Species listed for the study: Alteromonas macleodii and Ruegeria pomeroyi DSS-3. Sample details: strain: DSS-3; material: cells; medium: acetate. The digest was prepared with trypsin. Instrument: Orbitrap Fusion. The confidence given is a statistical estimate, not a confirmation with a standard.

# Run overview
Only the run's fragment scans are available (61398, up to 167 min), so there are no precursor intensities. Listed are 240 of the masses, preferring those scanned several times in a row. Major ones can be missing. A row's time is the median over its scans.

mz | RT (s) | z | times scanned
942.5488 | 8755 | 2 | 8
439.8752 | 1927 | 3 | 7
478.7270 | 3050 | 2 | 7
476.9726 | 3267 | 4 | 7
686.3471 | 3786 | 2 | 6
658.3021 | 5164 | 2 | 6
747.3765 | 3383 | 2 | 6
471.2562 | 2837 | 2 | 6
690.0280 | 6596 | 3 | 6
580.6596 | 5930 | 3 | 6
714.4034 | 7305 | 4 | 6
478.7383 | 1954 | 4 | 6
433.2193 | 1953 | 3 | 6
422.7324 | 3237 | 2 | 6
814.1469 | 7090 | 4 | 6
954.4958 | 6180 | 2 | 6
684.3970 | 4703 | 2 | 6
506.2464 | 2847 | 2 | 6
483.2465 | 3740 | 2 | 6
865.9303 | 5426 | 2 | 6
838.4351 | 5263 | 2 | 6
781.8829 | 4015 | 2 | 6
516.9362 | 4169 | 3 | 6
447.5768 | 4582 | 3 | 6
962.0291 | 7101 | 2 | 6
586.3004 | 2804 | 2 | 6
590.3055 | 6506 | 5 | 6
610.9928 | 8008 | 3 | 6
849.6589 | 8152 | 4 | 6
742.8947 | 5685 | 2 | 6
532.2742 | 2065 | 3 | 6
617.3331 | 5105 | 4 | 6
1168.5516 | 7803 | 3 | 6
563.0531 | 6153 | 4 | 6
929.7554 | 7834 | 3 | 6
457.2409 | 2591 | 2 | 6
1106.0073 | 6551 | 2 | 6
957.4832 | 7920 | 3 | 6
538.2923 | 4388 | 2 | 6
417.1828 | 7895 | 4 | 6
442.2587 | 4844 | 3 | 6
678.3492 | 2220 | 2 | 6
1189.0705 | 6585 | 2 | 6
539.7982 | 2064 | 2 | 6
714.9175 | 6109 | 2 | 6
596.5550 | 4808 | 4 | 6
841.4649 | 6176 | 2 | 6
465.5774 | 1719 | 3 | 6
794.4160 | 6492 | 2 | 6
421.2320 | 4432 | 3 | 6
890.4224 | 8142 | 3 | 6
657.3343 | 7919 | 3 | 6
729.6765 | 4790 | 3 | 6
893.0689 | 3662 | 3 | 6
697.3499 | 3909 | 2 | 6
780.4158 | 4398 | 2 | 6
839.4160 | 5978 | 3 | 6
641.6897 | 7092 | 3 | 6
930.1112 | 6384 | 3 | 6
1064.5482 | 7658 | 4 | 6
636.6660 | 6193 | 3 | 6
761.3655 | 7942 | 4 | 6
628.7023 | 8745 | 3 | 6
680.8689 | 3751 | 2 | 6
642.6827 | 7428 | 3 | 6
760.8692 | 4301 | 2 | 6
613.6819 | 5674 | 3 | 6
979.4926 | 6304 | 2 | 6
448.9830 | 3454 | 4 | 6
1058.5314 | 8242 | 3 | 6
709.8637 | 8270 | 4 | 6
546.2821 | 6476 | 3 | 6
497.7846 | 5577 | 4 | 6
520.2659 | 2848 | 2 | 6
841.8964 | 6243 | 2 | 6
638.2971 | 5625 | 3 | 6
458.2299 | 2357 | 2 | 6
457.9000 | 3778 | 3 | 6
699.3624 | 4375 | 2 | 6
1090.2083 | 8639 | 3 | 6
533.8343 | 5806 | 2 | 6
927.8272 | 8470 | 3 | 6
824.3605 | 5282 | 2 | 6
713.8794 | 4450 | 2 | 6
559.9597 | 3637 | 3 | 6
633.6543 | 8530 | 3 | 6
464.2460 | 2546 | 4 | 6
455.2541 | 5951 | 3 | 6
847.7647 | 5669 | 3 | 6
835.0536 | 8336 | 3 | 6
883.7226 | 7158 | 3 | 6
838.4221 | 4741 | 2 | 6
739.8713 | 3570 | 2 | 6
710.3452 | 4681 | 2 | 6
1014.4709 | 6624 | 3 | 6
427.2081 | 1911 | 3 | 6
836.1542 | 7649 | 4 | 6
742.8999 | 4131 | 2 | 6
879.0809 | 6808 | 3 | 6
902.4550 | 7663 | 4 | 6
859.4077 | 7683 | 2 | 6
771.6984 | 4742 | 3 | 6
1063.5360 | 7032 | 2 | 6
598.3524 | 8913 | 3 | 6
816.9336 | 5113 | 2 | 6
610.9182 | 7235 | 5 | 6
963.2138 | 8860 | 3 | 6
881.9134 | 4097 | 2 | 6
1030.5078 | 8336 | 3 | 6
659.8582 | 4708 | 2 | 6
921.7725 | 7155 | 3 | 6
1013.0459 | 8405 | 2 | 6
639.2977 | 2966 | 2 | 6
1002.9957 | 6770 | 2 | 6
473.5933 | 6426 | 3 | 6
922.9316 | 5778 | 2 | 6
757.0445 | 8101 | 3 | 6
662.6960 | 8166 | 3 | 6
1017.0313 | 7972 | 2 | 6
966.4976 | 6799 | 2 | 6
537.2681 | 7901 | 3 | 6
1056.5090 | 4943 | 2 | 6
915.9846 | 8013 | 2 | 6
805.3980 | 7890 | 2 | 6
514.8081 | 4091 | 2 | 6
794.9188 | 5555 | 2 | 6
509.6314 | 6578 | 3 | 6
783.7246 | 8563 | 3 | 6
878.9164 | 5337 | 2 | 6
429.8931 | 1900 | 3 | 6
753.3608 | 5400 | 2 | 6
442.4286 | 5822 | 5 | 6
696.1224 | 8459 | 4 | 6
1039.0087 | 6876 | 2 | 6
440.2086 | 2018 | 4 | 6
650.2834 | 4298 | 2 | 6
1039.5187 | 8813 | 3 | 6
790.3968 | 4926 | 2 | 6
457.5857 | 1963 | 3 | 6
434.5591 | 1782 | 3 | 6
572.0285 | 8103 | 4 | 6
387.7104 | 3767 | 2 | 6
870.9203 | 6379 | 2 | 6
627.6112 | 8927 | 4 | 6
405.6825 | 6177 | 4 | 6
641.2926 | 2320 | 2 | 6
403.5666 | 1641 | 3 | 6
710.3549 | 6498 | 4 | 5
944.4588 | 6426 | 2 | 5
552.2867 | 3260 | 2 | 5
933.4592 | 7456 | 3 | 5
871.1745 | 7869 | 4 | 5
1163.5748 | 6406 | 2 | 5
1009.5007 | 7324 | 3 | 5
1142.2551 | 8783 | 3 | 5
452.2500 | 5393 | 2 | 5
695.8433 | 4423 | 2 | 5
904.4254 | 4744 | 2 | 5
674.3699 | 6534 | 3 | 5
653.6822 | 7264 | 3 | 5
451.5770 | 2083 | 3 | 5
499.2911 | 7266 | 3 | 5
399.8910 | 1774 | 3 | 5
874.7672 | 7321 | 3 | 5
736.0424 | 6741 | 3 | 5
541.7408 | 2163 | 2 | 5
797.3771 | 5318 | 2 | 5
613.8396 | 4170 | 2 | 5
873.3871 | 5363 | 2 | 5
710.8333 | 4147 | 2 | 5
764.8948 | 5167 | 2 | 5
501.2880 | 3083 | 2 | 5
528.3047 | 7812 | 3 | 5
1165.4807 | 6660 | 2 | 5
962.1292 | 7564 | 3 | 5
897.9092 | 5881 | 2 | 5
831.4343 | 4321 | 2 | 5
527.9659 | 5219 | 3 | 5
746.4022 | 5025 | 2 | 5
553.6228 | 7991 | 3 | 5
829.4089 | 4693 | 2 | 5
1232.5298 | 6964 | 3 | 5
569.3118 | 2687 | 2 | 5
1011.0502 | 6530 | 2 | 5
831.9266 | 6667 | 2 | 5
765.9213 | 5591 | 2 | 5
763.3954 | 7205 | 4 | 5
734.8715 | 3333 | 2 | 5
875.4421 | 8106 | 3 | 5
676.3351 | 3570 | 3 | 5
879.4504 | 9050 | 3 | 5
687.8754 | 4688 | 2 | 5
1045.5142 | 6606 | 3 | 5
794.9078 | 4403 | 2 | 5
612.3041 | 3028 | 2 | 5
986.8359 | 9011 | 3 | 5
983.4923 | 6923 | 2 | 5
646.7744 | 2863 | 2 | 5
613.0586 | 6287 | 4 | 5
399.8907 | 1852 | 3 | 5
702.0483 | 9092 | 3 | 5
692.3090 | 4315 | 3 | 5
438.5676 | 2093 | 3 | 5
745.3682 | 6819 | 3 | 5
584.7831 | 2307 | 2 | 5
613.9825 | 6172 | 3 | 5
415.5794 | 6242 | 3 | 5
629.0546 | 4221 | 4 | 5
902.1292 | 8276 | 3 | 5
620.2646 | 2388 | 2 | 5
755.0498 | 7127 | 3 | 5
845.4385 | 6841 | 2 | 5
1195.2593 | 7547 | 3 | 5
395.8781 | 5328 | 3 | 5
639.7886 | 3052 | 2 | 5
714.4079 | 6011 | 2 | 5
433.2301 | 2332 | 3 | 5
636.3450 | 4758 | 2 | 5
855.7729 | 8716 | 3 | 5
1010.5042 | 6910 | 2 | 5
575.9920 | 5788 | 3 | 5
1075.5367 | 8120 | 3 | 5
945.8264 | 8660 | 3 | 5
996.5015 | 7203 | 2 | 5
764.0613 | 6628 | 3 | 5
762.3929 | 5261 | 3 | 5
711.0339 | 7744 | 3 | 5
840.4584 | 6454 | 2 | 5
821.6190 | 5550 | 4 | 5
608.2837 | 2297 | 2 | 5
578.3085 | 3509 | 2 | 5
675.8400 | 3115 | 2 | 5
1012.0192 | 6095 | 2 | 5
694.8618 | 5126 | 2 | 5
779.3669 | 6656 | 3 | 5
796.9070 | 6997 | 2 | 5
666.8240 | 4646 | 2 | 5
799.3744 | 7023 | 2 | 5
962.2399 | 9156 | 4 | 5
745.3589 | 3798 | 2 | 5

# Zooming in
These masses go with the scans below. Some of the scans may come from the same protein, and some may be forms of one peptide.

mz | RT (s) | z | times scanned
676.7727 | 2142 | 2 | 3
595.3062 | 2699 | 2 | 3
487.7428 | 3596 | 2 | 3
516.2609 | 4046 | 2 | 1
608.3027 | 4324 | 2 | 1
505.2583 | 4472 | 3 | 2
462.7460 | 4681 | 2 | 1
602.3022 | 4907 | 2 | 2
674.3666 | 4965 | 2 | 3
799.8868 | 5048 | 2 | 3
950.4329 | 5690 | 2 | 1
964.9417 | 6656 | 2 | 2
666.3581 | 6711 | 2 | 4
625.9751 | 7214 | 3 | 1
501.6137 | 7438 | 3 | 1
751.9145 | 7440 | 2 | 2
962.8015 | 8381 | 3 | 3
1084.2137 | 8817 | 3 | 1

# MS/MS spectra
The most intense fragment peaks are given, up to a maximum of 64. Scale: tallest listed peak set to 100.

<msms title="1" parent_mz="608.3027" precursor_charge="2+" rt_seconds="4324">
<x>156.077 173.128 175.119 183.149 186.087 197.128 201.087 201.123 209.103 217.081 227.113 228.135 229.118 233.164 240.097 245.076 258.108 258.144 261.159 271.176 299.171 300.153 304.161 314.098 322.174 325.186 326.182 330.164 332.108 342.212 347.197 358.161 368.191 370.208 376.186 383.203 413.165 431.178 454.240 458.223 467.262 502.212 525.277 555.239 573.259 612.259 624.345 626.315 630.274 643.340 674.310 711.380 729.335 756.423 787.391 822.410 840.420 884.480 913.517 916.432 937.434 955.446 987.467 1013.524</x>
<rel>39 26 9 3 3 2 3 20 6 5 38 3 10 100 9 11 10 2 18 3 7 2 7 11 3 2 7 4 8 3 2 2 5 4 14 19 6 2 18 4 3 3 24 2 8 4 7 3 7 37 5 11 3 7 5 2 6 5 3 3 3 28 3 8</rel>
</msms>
What each peak is: 156.077 -> y1, 227.113 -> y2, 326.182 -> y3, 383.203 -> y4, 454.240 -> y5, 525.277 -> y6, 624.345 -> y7, 711.380 -> y8, 840.420 -> y9, 955.446 -> y10, 261.159 -> b2, 376.186 -> b3, 209.103 -> y2-H2O, 822.410 -> y9-H2O, 937.434 -> y10-H2O, 233.164 -> a2, 201.123 -> ID-CO internal, 217.081 -> ES internal, 228.135 -> AGV internal, 229.118 -> ID internal, 245.076 -> DE internal, 258.144 -> SVA internal, 299.171 -> VAAG internal, 314.098 -> DES-H2O internal, 332.108 -> DES internal, 358.161 -> IDE internal, 431.178 -> DESV internal
Suggested sequence: FIDESVAAGVAH [0.99]
Protein: Sarcosine oxidase subunit beta (SPO2348, Q5LQY4)

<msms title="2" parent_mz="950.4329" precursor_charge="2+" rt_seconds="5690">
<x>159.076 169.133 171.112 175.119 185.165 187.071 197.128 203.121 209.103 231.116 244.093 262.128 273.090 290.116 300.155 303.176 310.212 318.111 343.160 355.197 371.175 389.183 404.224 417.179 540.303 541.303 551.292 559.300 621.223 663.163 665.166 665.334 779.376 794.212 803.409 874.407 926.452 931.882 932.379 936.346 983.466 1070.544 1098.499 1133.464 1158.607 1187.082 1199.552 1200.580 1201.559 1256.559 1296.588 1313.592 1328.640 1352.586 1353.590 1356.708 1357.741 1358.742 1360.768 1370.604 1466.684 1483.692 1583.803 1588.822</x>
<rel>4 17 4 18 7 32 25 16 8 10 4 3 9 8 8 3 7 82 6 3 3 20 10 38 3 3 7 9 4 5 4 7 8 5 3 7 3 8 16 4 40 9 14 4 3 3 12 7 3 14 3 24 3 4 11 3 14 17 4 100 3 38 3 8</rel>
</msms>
What each peak is: 175.119 -> y1, 303.176 -> y2, 404.224 -> y3, 551.292 -> y4, 665.334 -> y5, 779.376 -> y6, 926.452 -> y7, 983.466 -> y8, 1098.499 -> y9, 1199.552 -> y10, 1256.559 -> y11, 1313.592 -> y12, 1370.604 -> y13, 1483.692 -> y14, 187.071 -> b2, 318.111 -> b3, 417.179 -> b4, 1352.586 -> y13-H2O, 1353.590 -> y13-NH3, 159.076 -> a2, 290.116 -> a3, 389.183 -> a4, 171.112 -> IG internal, 203.121 -> MV-CO internal, 231.116 -> MV internal
Suggested sequence: GEMVIGGGTDGFNNFTQR [0.99]
Protein: Sarcosine oxidase subunit beta (SPO2348, Q5LQY4)

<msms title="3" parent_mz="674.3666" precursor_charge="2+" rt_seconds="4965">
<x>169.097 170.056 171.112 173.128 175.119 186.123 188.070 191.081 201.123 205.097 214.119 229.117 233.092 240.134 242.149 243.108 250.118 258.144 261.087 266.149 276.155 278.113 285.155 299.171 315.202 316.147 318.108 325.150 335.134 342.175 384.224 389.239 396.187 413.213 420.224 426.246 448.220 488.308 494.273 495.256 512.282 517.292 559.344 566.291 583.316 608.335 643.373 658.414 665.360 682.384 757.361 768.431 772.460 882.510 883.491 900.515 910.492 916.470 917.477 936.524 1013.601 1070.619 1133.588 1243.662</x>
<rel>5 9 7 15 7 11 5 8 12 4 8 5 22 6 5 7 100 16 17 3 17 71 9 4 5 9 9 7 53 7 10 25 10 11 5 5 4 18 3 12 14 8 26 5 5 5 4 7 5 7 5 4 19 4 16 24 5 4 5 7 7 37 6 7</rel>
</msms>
What each peak is: 276.155 -> y2, 389.239 -> y3, 488.308 -> y4, 559.344 -> y5, 658.414 -> y6, 772.460 -> y7, 900.515 -> y8, 1013.601 -> y9, 1070.619 -> y10, 278.113 -> b2, 335.134 -> b3, 448.220 -> b4, 258.144 -> y2-H2O, 882.510 -> y8-H2O, 883.491 -> y8-NH3, 608.335 -> y11-H2O²⁺, 261.087 -> b2-NH3, 318.108 -> b3-NH3, 250.118 -> a2, 420.224 -> a4, 665.360 -> p-H2O²⁺, 171.112 -> GI internal, 186.123 -> NV-CO internal, 214.119 -> NV internal, 242.149 -> IQ internal, 243.108 -> QN internal, 285.155 -> NVA internal, 299.171 -> GIQ internal, 384.224 -> NVAV internal, 413.213 -> GIQN internal
Suggested sequence: NYGIQNVAVIEK [0.99]
Protein: Sarcosine oxidase subunit beta (SPO2348, Q5LQY4)
Probably co-isolated: AGVNDYTPPAPPAGTALPGPR (3+, m/z 673.68): 175.119 -> y1, 342.175 -> b4, 426.246 -> y4, 768.431 -> y8, 936.524 -> y10

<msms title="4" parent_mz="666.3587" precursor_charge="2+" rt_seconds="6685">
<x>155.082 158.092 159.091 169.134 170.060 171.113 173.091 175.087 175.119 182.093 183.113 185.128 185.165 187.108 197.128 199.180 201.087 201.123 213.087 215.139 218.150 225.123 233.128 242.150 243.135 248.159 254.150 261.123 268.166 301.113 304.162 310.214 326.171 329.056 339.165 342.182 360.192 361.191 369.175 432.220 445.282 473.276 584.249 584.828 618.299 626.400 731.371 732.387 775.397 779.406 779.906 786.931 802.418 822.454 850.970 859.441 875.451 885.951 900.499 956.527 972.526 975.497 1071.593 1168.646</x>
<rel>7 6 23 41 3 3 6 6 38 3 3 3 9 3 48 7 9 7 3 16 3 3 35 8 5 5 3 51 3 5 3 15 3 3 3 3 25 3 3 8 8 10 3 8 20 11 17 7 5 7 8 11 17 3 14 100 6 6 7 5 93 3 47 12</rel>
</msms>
What each peak is: 175.119 -> y1, 304.162 -> y2, 432.220 -> y3, 618.299 -> y4, 802.418 -> y6, 859.441 -> y7, 972.526 -> y8, 1071.593 -> y9, 1168.646 -> y10, 584.828 -> y10²⁺, 261.123 -> b2, 360.192 -> b3, 473.276 -> b4, 900.499 -> b8, 158.092 -> y1-NH3, 342.182 -> b3-H2O, 233.128 -> a2, 445.282 -> a4, 169.134 -> PV-CO internal, 171.113 -> LG internal, 185.128 -> AL internal, 197.128 -> PV internal, 242.150 -> LGA internal, 310.214 -> PVL internal, 159.091 -> imm(W)
Suggested sequence: YPVLGALWQER [0.99]
Protein: Sarcosine oxidase subunit beta (SPO2348, Q5LQY4)

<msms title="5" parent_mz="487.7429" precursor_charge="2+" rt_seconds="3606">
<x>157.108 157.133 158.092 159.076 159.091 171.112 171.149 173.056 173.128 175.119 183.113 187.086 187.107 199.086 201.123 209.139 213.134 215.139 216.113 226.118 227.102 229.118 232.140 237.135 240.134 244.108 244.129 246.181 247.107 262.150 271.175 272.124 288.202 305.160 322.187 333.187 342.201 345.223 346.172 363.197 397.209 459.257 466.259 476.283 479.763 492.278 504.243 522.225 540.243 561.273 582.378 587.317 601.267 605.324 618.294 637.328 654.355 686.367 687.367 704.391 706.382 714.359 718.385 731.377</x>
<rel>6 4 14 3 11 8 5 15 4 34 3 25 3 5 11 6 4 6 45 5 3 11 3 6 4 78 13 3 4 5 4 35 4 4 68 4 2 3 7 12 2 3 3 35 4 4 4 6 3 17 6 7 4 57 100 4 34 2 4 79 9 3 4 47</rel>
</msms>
What each peak is: 175.119 -> y1, 232.140 -> y2, 333.187 -> y3, 561.273 -> y6, 618.294 -> y7, 731.377 -> y8, 244.108 -> b2, 157.108 -> y1-H2O, 158.092 -> y1-NH3, 601.267 -> y7-NH3, 216.113 -> a2, 159.091 -> imm(W)
Suggested sequence: GWLGGGNTGR [0.99]
Protein: Sarcosine oxidase subunit beta (SPO2348, Q5LQY4)

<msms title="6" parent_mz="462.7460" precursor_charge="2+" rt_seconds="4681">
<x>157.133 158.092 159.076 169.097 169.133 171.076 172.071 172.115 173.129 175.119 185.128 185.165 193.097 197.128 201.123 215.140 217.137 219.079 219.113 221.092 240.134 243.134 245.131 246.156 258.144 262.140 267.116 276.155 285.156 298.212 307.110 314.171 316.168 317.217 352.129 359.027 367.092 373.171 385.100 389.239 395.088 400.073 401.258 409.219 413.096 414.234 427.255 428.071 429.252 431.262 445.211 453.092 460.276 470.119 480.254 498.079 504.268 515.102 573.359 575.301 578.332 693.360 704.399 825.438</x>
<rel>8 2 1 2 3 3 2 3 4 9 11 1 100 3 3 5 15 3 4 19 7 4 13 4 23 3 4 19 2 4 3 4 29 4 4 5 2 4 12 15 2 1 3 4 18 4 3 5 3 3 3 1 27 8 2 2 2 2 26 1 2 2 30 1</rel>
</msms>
What each peak is: 276.155 -> y2, 389.239 -> y3, 460.276 -> y4, 573.359 -> y5, 704.399 -> y6, 221.092 -> b2, 352.129 -> b3, 258.144 -> y2-H2O, 193.097 -> a2, 157.133 -> LA-CO internal, 185.128 -> LA internal, 215.140 -> IE-CO internal, 217.137 -> ML-CO internal, 243.134 -> IE internal, 245.131 -> ML internal, 298.212 -> LAI internal, 314.171 -> AIE internal, 316.168 -> MLA internal, 427.255 -> LAIE internal, 429.252 -> MLAI internal
Suggested sequence: GYMLAIEK [0.99]
Protein: OmpR/PhoB-type domain-containing protein (SPO3454, Q5LMV8)

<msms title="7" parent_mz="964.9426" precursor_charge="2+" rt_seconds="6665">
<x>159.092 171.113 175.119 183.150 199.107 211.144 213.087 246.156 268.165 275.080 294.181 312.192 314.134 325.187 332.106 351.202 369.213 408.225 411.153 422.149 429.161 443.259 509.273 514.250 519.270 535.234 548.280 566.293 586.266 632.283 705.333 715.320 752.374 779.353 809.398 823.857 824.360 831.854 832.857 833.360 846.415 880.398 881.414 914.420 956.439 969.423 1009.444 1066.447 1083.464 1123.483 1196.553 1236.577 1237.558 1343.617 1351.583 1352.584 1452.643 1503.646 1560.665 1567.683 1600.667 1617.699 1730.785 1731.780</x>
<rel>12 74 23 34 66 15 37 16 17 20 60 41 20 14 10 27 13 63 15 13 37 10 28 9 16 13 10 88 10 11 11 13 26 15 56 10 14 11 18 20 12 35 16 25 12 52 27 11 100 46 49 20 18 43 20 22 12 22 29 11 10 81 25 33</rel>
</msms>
What each peak is: 294.181 -> y2, 351.202 -> y3, 408.225 -> y4, 509.273 -> y5, 566.293 -> y6, 752.374 -> y7, 809.398 -> y8, 969.423 -> y9, 1083.464 -> y10, 1196.553 -> y11, 1343.617 -> y12, 1503.646 -> y13, 1560.665 -> y14, 1617.699 -> y15, 1730.785 -> y16, 914.420 -> y17²⁺, 199.107 -> b2, 312.192 -> b3, 369.213 -> b4, 586.266 -> b6, 846.415 -> b8, 548.280 -> y6-H2O, 1066.447 -> y10-NH3, 1600.667 -> y15-NH3, 715.320 -> b7-H2O, 171.113 -> a2, 956.439 -> p-NH3²⁺, 183.150 -> PL-CO internal, 211.144 -> PL internal, 268.165 -> PLG internal, 275.080 -> NC[Carbamidomethyl] internal, 325.187 -> PLGG internal, 422.149 -> GGC[Carbamidomethyl]F internal, 535.234 -> C[Carbamidomethyl]FIN internal, 632.283 -> PLGGC[Carbamidomethyl]F internal, 159.092 -> imm(W), 1731.780 -> y16 isotope
Suggested sequence: TPLGGC[Carbamidomethyl]FINC[Carbamidomethyl]GWGTGGFK [0.99]
Protein: Sarcosine oxidase subunit beta (SPO2348, Q5LQY4)
Probably co-isolated: FDPDTDLNETMEC[Carbamidomethyl]LAR (2+, m/z 963.91): 175.119 -> y1, 246.156 -> y2, 519.270 -> y4, 779.353 -> y6, 880.398 -> y7, 1009.444 -> y8, 1123.483 -> y9, 1236.577 -> y10, 1452.643 -> y12

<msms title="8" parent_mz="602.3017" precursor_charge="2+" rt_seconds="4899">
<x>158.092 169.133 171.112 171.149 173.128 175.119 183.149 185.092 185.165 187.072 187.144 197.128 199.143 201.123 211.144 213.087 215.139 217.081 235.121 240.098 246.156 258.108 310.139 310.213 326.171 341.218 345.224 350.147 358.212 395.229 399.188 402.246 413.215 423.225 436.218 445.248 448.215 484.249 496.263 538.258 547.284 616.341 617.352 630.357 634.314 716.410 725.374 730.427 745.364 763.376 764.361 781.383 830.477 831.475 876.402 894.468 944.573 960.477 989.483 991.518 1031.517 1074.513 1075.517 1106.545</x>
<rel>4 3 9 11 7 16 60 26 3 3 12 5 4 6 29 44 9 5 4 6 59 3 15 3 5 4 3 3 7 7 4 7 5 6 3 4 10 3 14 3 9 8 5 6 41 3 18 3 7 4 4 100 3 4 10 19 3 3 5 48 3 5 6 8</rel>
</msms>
What each peak is: 175.119 -> y1, 246.156 -> y2, 448.215 -> y4, 547.284 -> y5, 634.314 -> y6, 781.383 -> y7, 894.468 -> y8, 991.518 -> y9, 496.263 -> y9²⁺, 1106.545 -> y10, 213.087 -> b2, 310.139 -> b3, 423.225 -> b4, 158.092 -> y1-NH3, 763.376 -> y7-H2O, 764.361 -> y7-NH3, 185.092 -> a2, 395.229 -> a4, 183.149 -> PI-CO internal, 187.072 -> DA internal, 211.144 -> PI internal, 326.171 -> DPI internal, 358.212 -> PIF internal
Suggested sequence: PDPIFSVSDAR [0.99]
Protein: OmpR/PhoB-type domain-containing protein (SPO3454, Q5LMV8)

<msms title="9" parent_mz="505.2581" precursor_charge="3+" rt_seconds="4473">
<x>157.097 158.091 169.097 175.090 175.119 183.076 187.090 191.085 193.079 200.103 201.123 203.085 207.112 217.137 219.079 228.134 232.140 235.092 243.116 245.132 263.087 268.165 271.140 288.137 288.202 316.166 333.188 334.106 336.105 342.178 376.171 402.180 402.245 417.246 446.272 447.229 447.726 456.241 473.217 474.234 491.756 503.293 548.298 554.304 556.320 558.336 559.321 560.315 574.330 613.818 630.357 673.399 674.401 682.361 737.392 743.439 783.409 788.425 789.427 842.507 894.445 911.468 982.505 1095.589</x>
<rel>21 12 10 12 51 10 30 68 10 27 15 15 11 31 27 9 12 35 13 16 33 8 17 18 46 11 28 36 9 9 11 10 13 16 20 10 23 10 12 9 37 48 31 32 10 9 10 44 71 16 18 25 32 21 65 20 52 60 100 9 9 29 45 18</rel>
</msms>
What each peak is: 175.119 -> y1, 288.202 -> y2, 417.246 -> y3, 554.304 -> y4, 682.361 -> y5, 783.409 -> y6, 911.468 -> y7, 456.241 -> y7²⁺, 982.505 -> y8, 491.756 -> y8²⁺, 1095.589 -> y9, 548.298 -> y9²⁺, 613.818 -> y10²⁺, 157.097 -> b2, 288.137 -> b3, 158.091 -> y1-NH3, 894.445 -> y7-NH3, 447.229 -> y7-H2O²⁺, 447.726 -> y7-NH3²⁺, 316.166 -> MLA internal, 376.171 -> MML internal
Suggested sequence: GVMMLAQTQHEIR [0.99]
Protein: Sarcosine oxidase subunit beta (SPO2348, Q5LQY4)
Probably co-isolated: SMDLNLTGR (2+, m/z 503.75): 219.079 -> b2, 232.140 -> y2, 333.188 -> y3, 334.106 -> b3, 446.272 -> y4, 560.315 -> y5, 673.399 -> y6, 788.425 -> y7

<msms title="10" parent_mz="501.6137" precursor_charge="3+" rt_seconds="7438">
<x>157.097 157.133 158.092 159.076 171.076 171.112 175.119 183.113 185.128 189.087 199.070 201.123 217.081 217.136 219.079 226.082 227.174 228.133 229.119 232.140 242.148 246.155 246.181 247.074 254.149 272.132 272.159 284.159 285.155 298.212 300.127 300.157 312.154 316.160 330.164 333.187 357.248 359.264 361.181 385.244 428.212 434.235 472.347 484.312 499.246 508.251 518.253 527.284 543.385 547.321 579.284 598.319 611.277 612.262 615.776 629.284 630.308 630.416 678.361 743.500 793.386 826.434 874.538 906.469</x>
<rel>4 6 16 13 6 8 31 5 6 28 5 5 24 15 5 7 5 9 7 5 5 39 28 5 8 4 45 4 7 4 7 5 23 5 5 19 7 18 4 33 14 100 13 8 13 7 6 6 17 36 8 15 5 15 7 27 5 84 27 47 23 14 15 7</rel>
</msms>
What each peak is: 246.181 -> y2, 359.264 -> y3, 472.347 -> y4, 543.385 -> y5, 630.416 -> y6, 743.500 -> y7, 874.538 -> y8, 217.081 -> b2, 330.164 -> b3, 629.284 -> b6, 199.070 -> b2-H2O, 312.154 -> b3-H2O, 611.277 -> b6-H2O, 612.262 -> b6-NH3, 189.087 -> a2, 254.149 -> TLG-H2O internal, 272.159 -> TLG internal, 285.155 -> LGN internal, 298.212 -> ALL internal, 300.127 -> GNQ internal, 385.244 -> ISAL internal
Suggested sequence: DTLGNQMISALLVK [0.99]
Protein: OmpR/PhoB-type domain-containing protein (SPO3454, Q5LMV8)
Probably co-isolated: VAGVEAALDMITTGR (3+, m/z 501.93): 171.112 -> b2, 175.119 -> y1, 228.133 -> b3, 232.140 -> y2, 333.187 -> y3, 434.235 -> y4, 527.284 -> b6, 547.321 -> y5, 598.319 -> b7, 678.361 -> y6, 793.386 -> y7, 906.469 -> y8

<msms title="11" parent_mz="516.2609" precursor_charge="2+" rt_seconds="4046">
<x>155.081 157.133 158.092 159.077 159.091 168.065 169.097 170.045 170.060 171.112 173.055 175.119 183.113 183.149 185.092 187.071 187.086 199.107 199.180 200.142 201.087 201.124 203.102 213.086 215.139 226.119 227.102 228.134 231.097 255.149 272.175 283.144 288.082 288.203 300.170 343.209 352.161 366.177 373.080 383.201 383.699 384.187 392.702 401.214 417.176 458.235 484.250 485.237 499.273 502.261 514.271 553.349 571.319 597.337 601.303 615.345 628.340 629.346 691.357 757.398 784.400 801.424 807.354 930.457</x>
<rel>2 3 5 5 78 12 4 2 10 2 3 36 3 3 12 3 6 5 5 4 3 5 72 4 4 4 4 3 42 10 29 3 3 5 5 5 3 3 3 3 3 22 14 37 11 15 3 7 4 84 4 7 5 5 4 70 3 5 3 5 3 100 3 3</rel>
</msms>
What each peak is: 175.119 -> y1, 401.214 -> y3, 502.261 -> y4, 615.345 -> y5, 801.424 -> y6, 930.457 -> y7, 231.097 -> b2, 417.176 -> b3, 158.092 -> y1-NH3, 383.201 -> y3-H2O, 384.187 -> y3-NH3, 484.250 -> y4-H2O, 485.237 -> y4-NH3, 597.337 -> y5-H2O, 784.400 -> y6-NH3, 392.702 -> y6-NH3²⁺, 213.086 -> b2-H2O, 203.102 -> a2, 171.112 -> TP-CO internal, 199.107 -> TP internal, 215.139 -> IT internal, 227.102 -> PE internal, 272.175 -> WI-CO internal, 300.170 -> WI internal, 159.091 -> imm(W)
Suggested sequence: TEWITPER [0.99]
Protein: Sarcosine oxidase subunit beta (SPO2348, Q5LQY4)

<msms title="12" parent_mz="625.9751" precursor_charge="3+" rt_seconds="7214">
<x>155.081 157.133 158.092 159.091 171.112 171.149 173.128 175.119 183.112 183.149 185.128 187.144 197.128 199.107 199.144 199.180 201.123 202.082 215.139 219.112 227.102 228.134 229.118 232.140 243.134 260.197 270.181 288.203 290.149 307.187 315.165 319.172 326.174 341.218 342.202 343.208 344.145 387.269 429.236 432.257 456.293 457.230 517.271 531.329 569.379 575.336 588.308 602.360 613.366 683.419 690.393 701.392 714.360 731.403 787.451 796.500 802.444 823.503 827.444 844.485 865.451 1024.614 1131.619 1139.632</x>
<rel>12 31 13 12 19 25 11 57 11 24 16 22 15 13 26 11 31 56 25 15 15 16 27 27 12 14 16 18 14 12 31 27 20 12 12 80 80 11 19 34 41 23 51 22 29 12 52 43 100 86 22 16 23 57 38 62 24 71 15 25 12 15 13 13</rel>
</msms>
What each peak is: 175.119 -> y1, 232.140 -> y2, 319.172 -> y3, 432.257 -> y4, 531.329 -> y5, 602.360 -> y6, 731.403 -> y7, 844.485 -> y8, 158.092 -> y1-NH3
Suggested sequence: MDDDVLSGAQIEAVISGR [0.90]
Protein: OmpR/PhoB-type domain-containing protein (SPO3454, Q5LMV8)
Probably co-isolated: SNIVGYIGSYPIPEVIR (3+, m/z 626.34): 202.082 -> b2, 288.203 -> y2, 315.165 -> b3, 387.269 -> y3, 613.366 -> y5, 823.503 -> y7

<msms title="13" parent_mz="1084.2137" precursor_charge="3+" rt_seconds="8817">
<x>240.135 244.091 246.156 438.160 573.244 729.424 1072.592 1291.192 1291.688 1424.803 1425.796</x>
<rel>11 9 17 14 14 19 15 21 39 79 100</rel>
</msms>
What each peak is: 246.156 -> y2, 729.424 -> y7, 1072.592 -> y10, 1424.803 -> y14, 573.244 -> b5, 240.135 -> PAA internal, 244.091 -> EN internal, 1425.796 -> y14 isotope
Suggested sequence: EENTVYLNNMEFQLTPAAIETLAVLAEAR [0.60]
Protein: OmpR/PhoB-type domain-containing protein (SPO3454, Q5LMV8), if the peptide is right

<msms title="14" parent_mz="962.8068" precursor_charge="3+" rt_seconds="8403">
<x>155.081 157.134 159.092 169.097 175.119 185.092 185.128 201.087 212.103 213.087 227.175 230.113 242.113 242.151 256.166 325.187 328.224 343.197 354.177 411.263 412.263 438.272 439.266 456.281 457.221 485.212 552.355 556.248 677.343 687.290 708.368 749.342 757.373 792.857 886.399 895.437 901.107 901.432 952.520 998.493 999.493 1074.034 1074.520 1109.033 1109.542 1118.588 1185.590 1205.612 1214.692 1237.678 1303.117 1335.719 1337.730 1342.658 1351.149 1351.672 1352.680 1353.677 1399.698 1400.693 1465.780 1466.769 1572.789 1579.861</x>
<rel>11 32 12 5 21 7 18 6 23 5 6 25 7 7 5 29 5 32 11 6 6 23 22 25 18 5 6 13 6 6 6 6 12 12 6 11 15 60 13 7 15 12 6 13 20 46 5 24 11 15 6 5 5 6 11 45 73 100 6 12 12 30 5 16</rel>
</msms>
What each peak is: 175.119 -> y1, 708.368 -> y6, 1118.588 -> y10, 1205.612 -> y11, 1399.698 -> y13, 1351.149 -> y26²⁺, 901.107 -> y26³⁺, 185.128 -> b2, 999.493 -> y19-NH3²⁺, 157.134 -> a2, 159.092 -> imm(W), 1400.693 -> y13 isotope
Suggested sequence: AIPGSGWAMAQLMATGHSPLAEAFSLDR isolated at M+1 [0.85]
Protein: Sarcosine oxidase subunit beta (SPO2348, Q5LQY4)

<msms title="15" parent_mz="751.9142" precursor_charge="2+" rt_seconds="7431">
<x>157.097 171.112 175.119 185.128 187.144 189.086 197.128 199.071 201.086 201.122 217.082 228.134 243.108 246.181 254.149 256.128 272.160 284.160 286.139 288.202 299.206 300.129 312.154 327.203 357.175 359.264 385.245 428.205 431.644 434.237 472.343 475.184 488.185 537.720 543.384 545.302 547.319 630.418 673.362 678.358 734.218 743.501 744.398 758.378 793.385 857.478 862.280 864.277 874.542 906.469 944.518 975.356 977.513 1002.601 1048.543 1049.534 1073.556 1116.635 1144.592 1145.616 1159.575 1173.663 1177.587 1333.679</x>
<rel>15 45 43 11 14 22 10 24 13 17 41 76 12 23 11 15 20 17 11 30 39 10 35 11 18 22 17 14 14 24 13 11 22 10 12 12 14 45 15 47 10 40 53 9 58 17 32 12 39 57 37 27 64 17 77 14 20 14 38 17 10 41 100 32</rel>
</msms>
The same neutral mass as scan 10, at another charge and at about the same time. Shared peaks include scan 10's b2, y2, y3, y5, y6, y7 and y8.
What each peak is: 246.181 -> y2, 359.264 -> y3, 543.384 -> y5, 630.418 -> y6, 743.501 -> y7, 874.542 -> y8, 1002.601 -> y9, 1116.635 -> y10, 1173.663 -> y11, 217.082 -> b2, 199.071 -> b2-H2O, 312.154 -> b3-H2O, 189.086 -> a2, 254.149 -> TLG-H2O internal, 272.160 -> TLG internal, 300.129 -> GNQ internal, 385.245 -> ISAL internal
Suggested sequence: DTLGNQMISALLVK [0.99]
Protein: OmpR/PhoB-type domain-containing protein (SPO3454, Q5LMV8)
Probably co-isolated: VAGVEAALDMITTGR (2+, m/z 752.40): 171.112 -> b2, 175.119 -> y1, 228.134 -> b3, 327.203 -> b4, 434.237 -> y4, 547.319 -> y5, 678.358 -> y6, 793.385 -> y7, 906.469 -> y8, 977.513 -> y9, 1048.543 -> y10, 1177.587 -> y11, 1333.679 -> y13

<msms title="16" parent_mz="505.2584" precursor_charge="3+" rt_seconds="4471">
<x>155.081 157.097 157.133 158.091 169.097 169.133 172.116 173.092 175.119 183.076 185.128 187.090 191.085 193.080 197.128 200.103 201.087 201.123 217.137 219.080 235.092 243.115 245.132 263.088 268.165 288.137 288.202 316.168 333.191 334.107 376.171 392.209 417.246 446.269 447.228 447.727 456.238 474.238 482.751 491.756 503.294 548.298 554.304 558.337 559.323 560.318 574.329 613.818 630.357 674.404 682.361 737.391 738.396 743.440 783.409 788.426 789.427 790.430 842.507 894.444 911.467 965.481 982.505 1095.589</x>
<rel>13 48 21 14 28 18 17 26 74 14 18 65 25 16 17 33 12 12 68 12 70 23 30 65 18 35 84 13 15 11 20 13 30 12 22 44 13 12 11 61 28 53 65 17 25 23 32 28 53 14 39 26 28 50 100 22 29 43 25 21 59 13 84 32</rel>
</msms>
The same precursor as scan 9 and at about the same time. Recurring here: scan 9's y6, y7, y7²⁺, y8, y8²⁺, y9, y9²⁺ and y10²⁺.
What each peak is: 175.119 -> y1, 288.202 -> y2, 417.246 -> y3, 554.304 -> y4, 682.361 -> y5, 783.409 -> y6, 392.209 -> y6²⁺, 911.467 -> y7, 456.238 -> y7²⁺, 982.505 -> y8, 491.756 -> y8²⁺, 1095.589 -> y9, 548.298 -> y9²⁺, 613.818 -> y10²⁺, 157.097 -> b2, 288.137 -> b3, 158.091 -> y1-NH3, 894.444 -> y7-NH3, 447.228 -> y7-H2O²⁺, 447.727 -> y7-NH3²⁺, 965.481 -> y8-NH3, 482.751 -> y8-H2O²⁺, 157.133 -> LA-CO internal, 185.128 -> LA internal, 200.103 -> AQ internal, 217.137 -> ML-CO internal, 235.092 -> MM-CO internal, 245.132 -> ML internal, 263.088 -> MM internal, 316.168 -> MLA internal, 376.171 -> MML internal
Suggested sequence: GVMMLAQTQHEIR [0.99]
Protein: Sarcosine oxidase subunit beta (SPO2348, Q5LQY4)
Probably co-isolated: SMDLNLTGR (2+, m/z 503.75): 219.080 -> b2, 334.107 -> b3, 446.269 -> y4, 560.318 -> y5, 788.426 -> y7

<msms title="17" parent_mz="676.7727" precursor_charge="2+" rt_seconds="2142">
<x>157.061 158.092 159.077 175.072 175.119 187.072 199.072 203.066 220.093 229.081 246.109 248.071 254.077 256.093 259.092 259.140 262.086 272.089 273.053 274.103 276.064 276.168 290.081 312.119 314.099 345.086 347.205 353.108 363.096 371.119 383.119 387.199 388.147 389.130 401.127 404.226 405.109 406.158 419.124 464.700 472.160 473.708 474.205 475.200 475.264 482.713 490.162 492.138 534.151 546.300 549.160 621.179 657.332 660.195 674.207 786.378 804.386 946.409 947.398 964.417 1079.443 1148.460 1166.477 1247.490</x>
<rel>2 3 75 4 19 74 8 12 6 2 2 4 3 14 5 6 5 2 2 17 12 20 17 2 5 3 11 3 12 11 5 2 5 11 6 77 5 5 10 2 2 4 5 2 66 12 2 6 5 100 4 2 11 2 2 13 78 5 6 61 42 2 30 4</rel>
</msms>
What each peak is: 175.119 -> y1, 276.168 -> y2, 347.205 -> y3, 404.226 -> y4, 475.264 -> y5, 546.300 -> y6, 804.386 -> y8, 964.417 -> y9, 482.713 -> y9²⁺, 1079.443 -> y10, 1166.477 -> y11, 187.072 -> b2, 274.103 -> b3, 389.130 -> b4, 549.160 -> b5, 158.092 -> y1-NH3, 259.140 -> y2-NH3, 387.199 -> y4-NH3, 657.332 -> y7-H2O, 786.378 -> y8-H2O, 946.409 -> y9-H2O, 947.398 -> y9-NH3, 473.708 -> y9-H2O²⁺, 1148.460 -> y11-H2O, 256.093 -> b3-H2O, 371.119 -> b4-H2O, 660.195 -> b6-H2O, 159.077 -> a2, 246.109 -> a3, 175.072 -> SD-CO internal, 203.066 -> SD internal, 248.071 -> DC[Carbamidomethyl]-CO internal, 259.092 -> EE internal, 262.086 -> C[Carbamidomethyl]E-CO internal, 276.064 -> DC[Carbamidomethyl] internal, 290.081 -> C[Carbamidomethyl]E internal, 345.086 -> SDC[Carbamidomethyl]-H2O internal, 363.096 -> SDC[Carbamidomethyl] internal, 405.109 -> DC[Carbamidomethyl]E internal, 419.124 -> C[Carbamidomethyl]EE internal, 490.162 -> C[Carbamidomethyl]EEA internal, 492.138 -> SDC[Carbamidomethyl]E internal, 534.151 -> DC[Carbamidomethyl]EE internal
Suggested sequence: DASDC[Carbamidomethyl]EEAAGATR [0.99]
Protein: OmpR/PhoB-type domain-containing protein (SPO3454, Q5LMV8)

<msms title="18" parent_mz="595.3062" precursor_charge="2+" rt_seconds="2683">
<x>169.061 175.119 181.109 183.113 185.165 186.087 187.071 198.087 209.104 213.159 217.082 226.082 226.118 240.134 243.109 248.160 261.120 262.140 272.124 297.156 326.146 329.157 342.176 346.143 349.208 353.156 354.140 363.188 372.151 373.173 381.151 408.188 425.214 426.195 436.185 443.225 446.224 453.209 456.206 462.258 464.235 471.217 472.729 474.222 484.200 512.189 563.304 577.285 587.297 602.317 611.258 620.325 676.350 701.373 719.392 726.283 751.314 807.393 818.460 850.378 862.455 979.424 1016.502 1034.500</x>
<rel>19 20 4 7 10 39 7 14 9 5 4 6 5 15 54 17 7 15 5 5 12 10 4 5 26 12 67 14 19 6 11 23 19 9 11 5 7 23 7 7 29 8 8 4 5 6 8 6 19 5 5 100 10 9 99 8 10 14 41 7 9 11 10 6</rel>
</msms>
What each peak is: 248.160 -> y2, 349.208 -> y3, 464.235 -> y4, 563.304 -> y5, 620.325 -> y6, 719.392 -> y7, 818.460 -> y8, 187.071 -> b2, 372.151 -> b4, 471.217 -> b5, 446.224 -> y4-H2O, 602.317 -> y6-H2O, 169.061 -> b2-H2O, 226.082 -> b3-H2O, 354.140 -> b4-H2O, 453.209 -> b5-H2O, 443.225 -> a5, 186.087 -> GQ internal, 217.082 -> DT internal, 243.109 -> GGQ internal, 272.124 -> GVD internal, 342.176 -> GGQV internal, 373.173 -> GVDT internal
Suggested sequence: EGGQVVGVDTTK [0.99]
Protein: Sarcosine oxidase subunit beta (SPO2348, Q5LQY4)

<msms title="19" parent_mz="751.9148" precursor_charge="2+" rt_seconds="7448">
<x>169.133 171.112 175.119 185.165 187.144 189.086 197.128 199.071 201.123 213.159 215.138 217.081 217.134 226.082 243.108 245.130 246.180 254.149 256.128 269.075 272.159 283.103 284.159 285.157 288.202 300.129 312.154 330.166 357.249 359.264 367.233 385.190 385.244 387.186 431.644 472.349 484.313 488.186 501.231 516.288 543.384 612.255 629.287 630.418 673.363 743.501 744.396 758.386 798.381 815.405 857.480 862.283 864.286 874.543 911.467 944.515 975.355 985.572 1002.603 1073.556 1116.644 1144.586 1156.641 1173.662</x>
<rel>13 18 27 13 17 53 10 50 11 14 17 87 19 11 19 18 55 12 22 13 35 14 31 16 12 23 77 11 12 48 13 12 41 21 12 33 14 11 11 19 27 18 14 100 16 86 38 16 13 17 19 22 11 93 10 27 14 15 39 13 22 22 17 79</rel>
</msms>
The same precursor as scan 15 and at about the same time. The peaks in common include that scan's y3, y5, y6, y7, y8, y9, y10 and y11.
What each peak is: 246.180 -> y2, 359.264 -> y3, 472.349 -> y4, 543.384 -> y5, 630.418 -> y6, 743.501 -> y7, 874.543 -> y8, 1002.603 -> y9, 1116.644 -> y10, 1173.662 -> y11, 217.081 -> b2, 330.166 -> b3, 387.186 -> b4, 501.231 -> b5, 629.287 -> b6, 985.572 -> y9-NH3, 1156.641 -> y11-NH3, 199.071 -> b2-H2O, 312.154 -> b3-H2O, 189.086 -> a2, 171.112 -> LG internal, 185.165 -> LV-CO internal, 187.144 -> TL-CO internal, 197.128 -> TL-H2O internal, 201.123 -> IS internal, 213.159 -> LV internal, 215.138 -> TL internal, 243.108 -> NQ internal, 245.130 -> MI internal, 254.149 -> TLG-H2O internal, 272.159 -> TLG internal, 285.157 -> LGN internal, 300.129 -> GNQ internal, 385.244 -> ISAL internal
Suggested sequence: DTLGNQMISALLVK [0.99]
Protein: OmpR/PhoB-type domain-containing protein (SPO3454, Q5LMV8)

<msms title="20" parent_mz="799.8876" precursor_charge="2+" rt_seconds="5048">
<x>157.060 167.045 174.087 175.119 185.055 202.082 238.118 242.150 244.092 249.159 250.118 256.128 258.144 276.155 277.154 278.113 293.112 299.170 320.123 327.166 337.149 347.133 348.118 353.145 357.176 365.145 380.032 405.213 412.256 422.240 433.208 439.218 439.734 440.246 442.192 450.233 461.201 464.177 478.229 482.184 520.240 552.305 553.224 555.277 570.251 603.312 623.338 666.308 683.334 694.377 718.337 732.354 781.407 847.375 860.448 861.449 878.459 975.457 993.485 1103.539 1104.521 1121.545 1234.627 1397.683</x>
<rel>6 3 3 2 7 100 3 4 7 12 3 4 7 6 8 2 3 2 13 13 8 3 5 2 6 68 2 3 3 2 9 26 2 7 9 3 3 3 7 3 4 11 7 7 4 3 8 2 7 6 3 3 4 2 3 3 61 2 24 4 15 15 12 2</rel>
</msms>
What each peak is: 276.155 -> y2, 439.218 -> y3, 552.305 -> y4, 623.338 -> y5, 694.377 -> y6, 781.407 -> y7, 878.459 -> y8, 439.734 -> y8²⁺, 993.485 -> y9, 1121.545 -> y10, 1234.627 -> y11, 1397.683 -> y12, 202.082 -> b2, 365.145 -> b3, 478.229 -> b4, 258.144 -> y2-H2O, 860.448 -> y8-H2O, 1103.539 -> y10-H2O, 1104.521 -> y10-NH3, 185.055 -> b2-NH3, 347.133 -> b3-H2O, 348.118 -> b3-NH3, 461.201 -> b4-NH3, 174.087 -> a2, 337.149 -> a3, 450.233 -> a4, 238.118 -> PSA-H2O internal, 242.150 -> LQ internal, 244.092 -> QD internal, 249.159 -> YL-CO internal, 250.118 -> NY-CO internal, 256.128 -> PSA internal, 277.154 -> YL internal, 278.113 -> NY internal, 293.112 -> YE internal, 327.166 -> PSAA internal, 357.176 -> LQD internal, 405.213 -> YLQ internal, 440.246 -> PSAAI internal, 520.240 -> YLQD internal, 603.312 -> PSAAIY internal, 861.449 -> y8-H2O isotope
Suggested sequence: SNYLQDPSAAIYEK [0.99]
Protein: Sarcosine oxidase subunit beta (SPO2348, Q5LQY4)

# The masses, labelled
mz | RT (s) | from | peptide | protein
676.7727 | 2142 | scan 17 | DASDC[Carbamidomethyl]EEAAGATR | OmpR/PhoB-type domain-containing protein (Q5LMV8)
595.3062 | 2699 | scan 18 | EGGQVVGVDTTK | Sarcosine oxidase subunit beta (Q5LQY4)
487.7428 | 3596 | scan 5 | GWLGGGNTGR | Sarcosine oxidase subunit beta (Q5LQY4)
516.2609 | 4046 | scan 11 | TEWITPER | Sarcosine oxidase subunit beta (Q5LQY4)
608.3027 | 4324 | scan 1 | FIDESVAAGVAH | Sarcosine oxidase subunit beta (Q5LQY4)
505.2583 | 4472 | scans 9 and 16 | GVMMLAQTQHEIR | Sarcosine oxidase subunit beta (Q5LQY4)
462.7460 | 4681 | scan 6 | GYMLAIEK | OmpR/PhoB-type domain-containing protein (Q5LMV8)
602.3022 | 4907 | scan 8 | PDPIFSVSDAR | OmpR/PhoB-type domain-containing protein (Q5LMV8)
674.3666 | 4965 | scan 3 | NYGIQNVAVIEK | Sarcosine oxidase subunit beta (Q5LQY4)
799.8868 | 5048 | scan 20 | SNYLQDPSAAIYEK | Sarcosine oxidase subunit beta (Q5LQY4)
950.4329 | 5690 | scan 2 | GEMVIGGGTDGFNNFTQR | Sarcosine oxidase subunit beta (Q5LQY4)
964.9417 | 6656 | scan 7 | TPLGGC[Carbamidomethyl]FINC[Carbamidomethyl]GWGTGGFK | Sarcosine oxidase subunit beta (Q5LQY4)
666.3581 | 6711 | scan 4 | YPVLGALWQER | Sarcosine oxidase subunit beta (Q5LQY4)
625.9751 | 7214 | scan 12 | MDDDVLSGAQIEAVISGR | OmpR/PhoB-type domain-containing protein (Q5LMV8)
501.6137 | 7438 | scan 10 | DTLGNQMISALLVK | OmpR/PhoB-type domain-containing protein (Q5LMV8)
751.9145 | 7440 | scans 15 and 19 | DTLGNQMISALLVK | OmpR/PhoB-type domain-containing protein (Q5LMV8)
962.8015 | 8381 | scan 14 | AIPGSGWAMAQLMATGHSPLAEAFSLDR isolated at M+1 | Sarcosine oxidase subunit beta (Q5LQY4)
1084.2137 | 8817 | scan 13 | EENTVYLNNMEFQLTPAAIETLAVLAEAR (uncertain) | OmpR/PhoB-type domain-containing protein (Q5LMV8), if the peptide is right

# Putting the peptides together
- Scans 1, 2, 3, 4, 5, 7, 9, 11, 14, 16, 18 and 20: 11 peptides of Sarcosine oxidase subunit beta (SPO2348, Q5LQY4). These scans cover residues 54-75, 82-95, 117-129, 145-152, 167-177, 213-224, 289-306, 352-397 and 403-414 of its 414 residues.
- Scans 6, 8, 10, 12, 15, 17 and 19: 5 peptides of OmpR/PhoB-type domain-containing protein (SPO3454, Q5LMV8). These scans cover residues 2-12, 165-195, 201-214 and 220-227 of its 233 residues. Scan 13 may belong here too.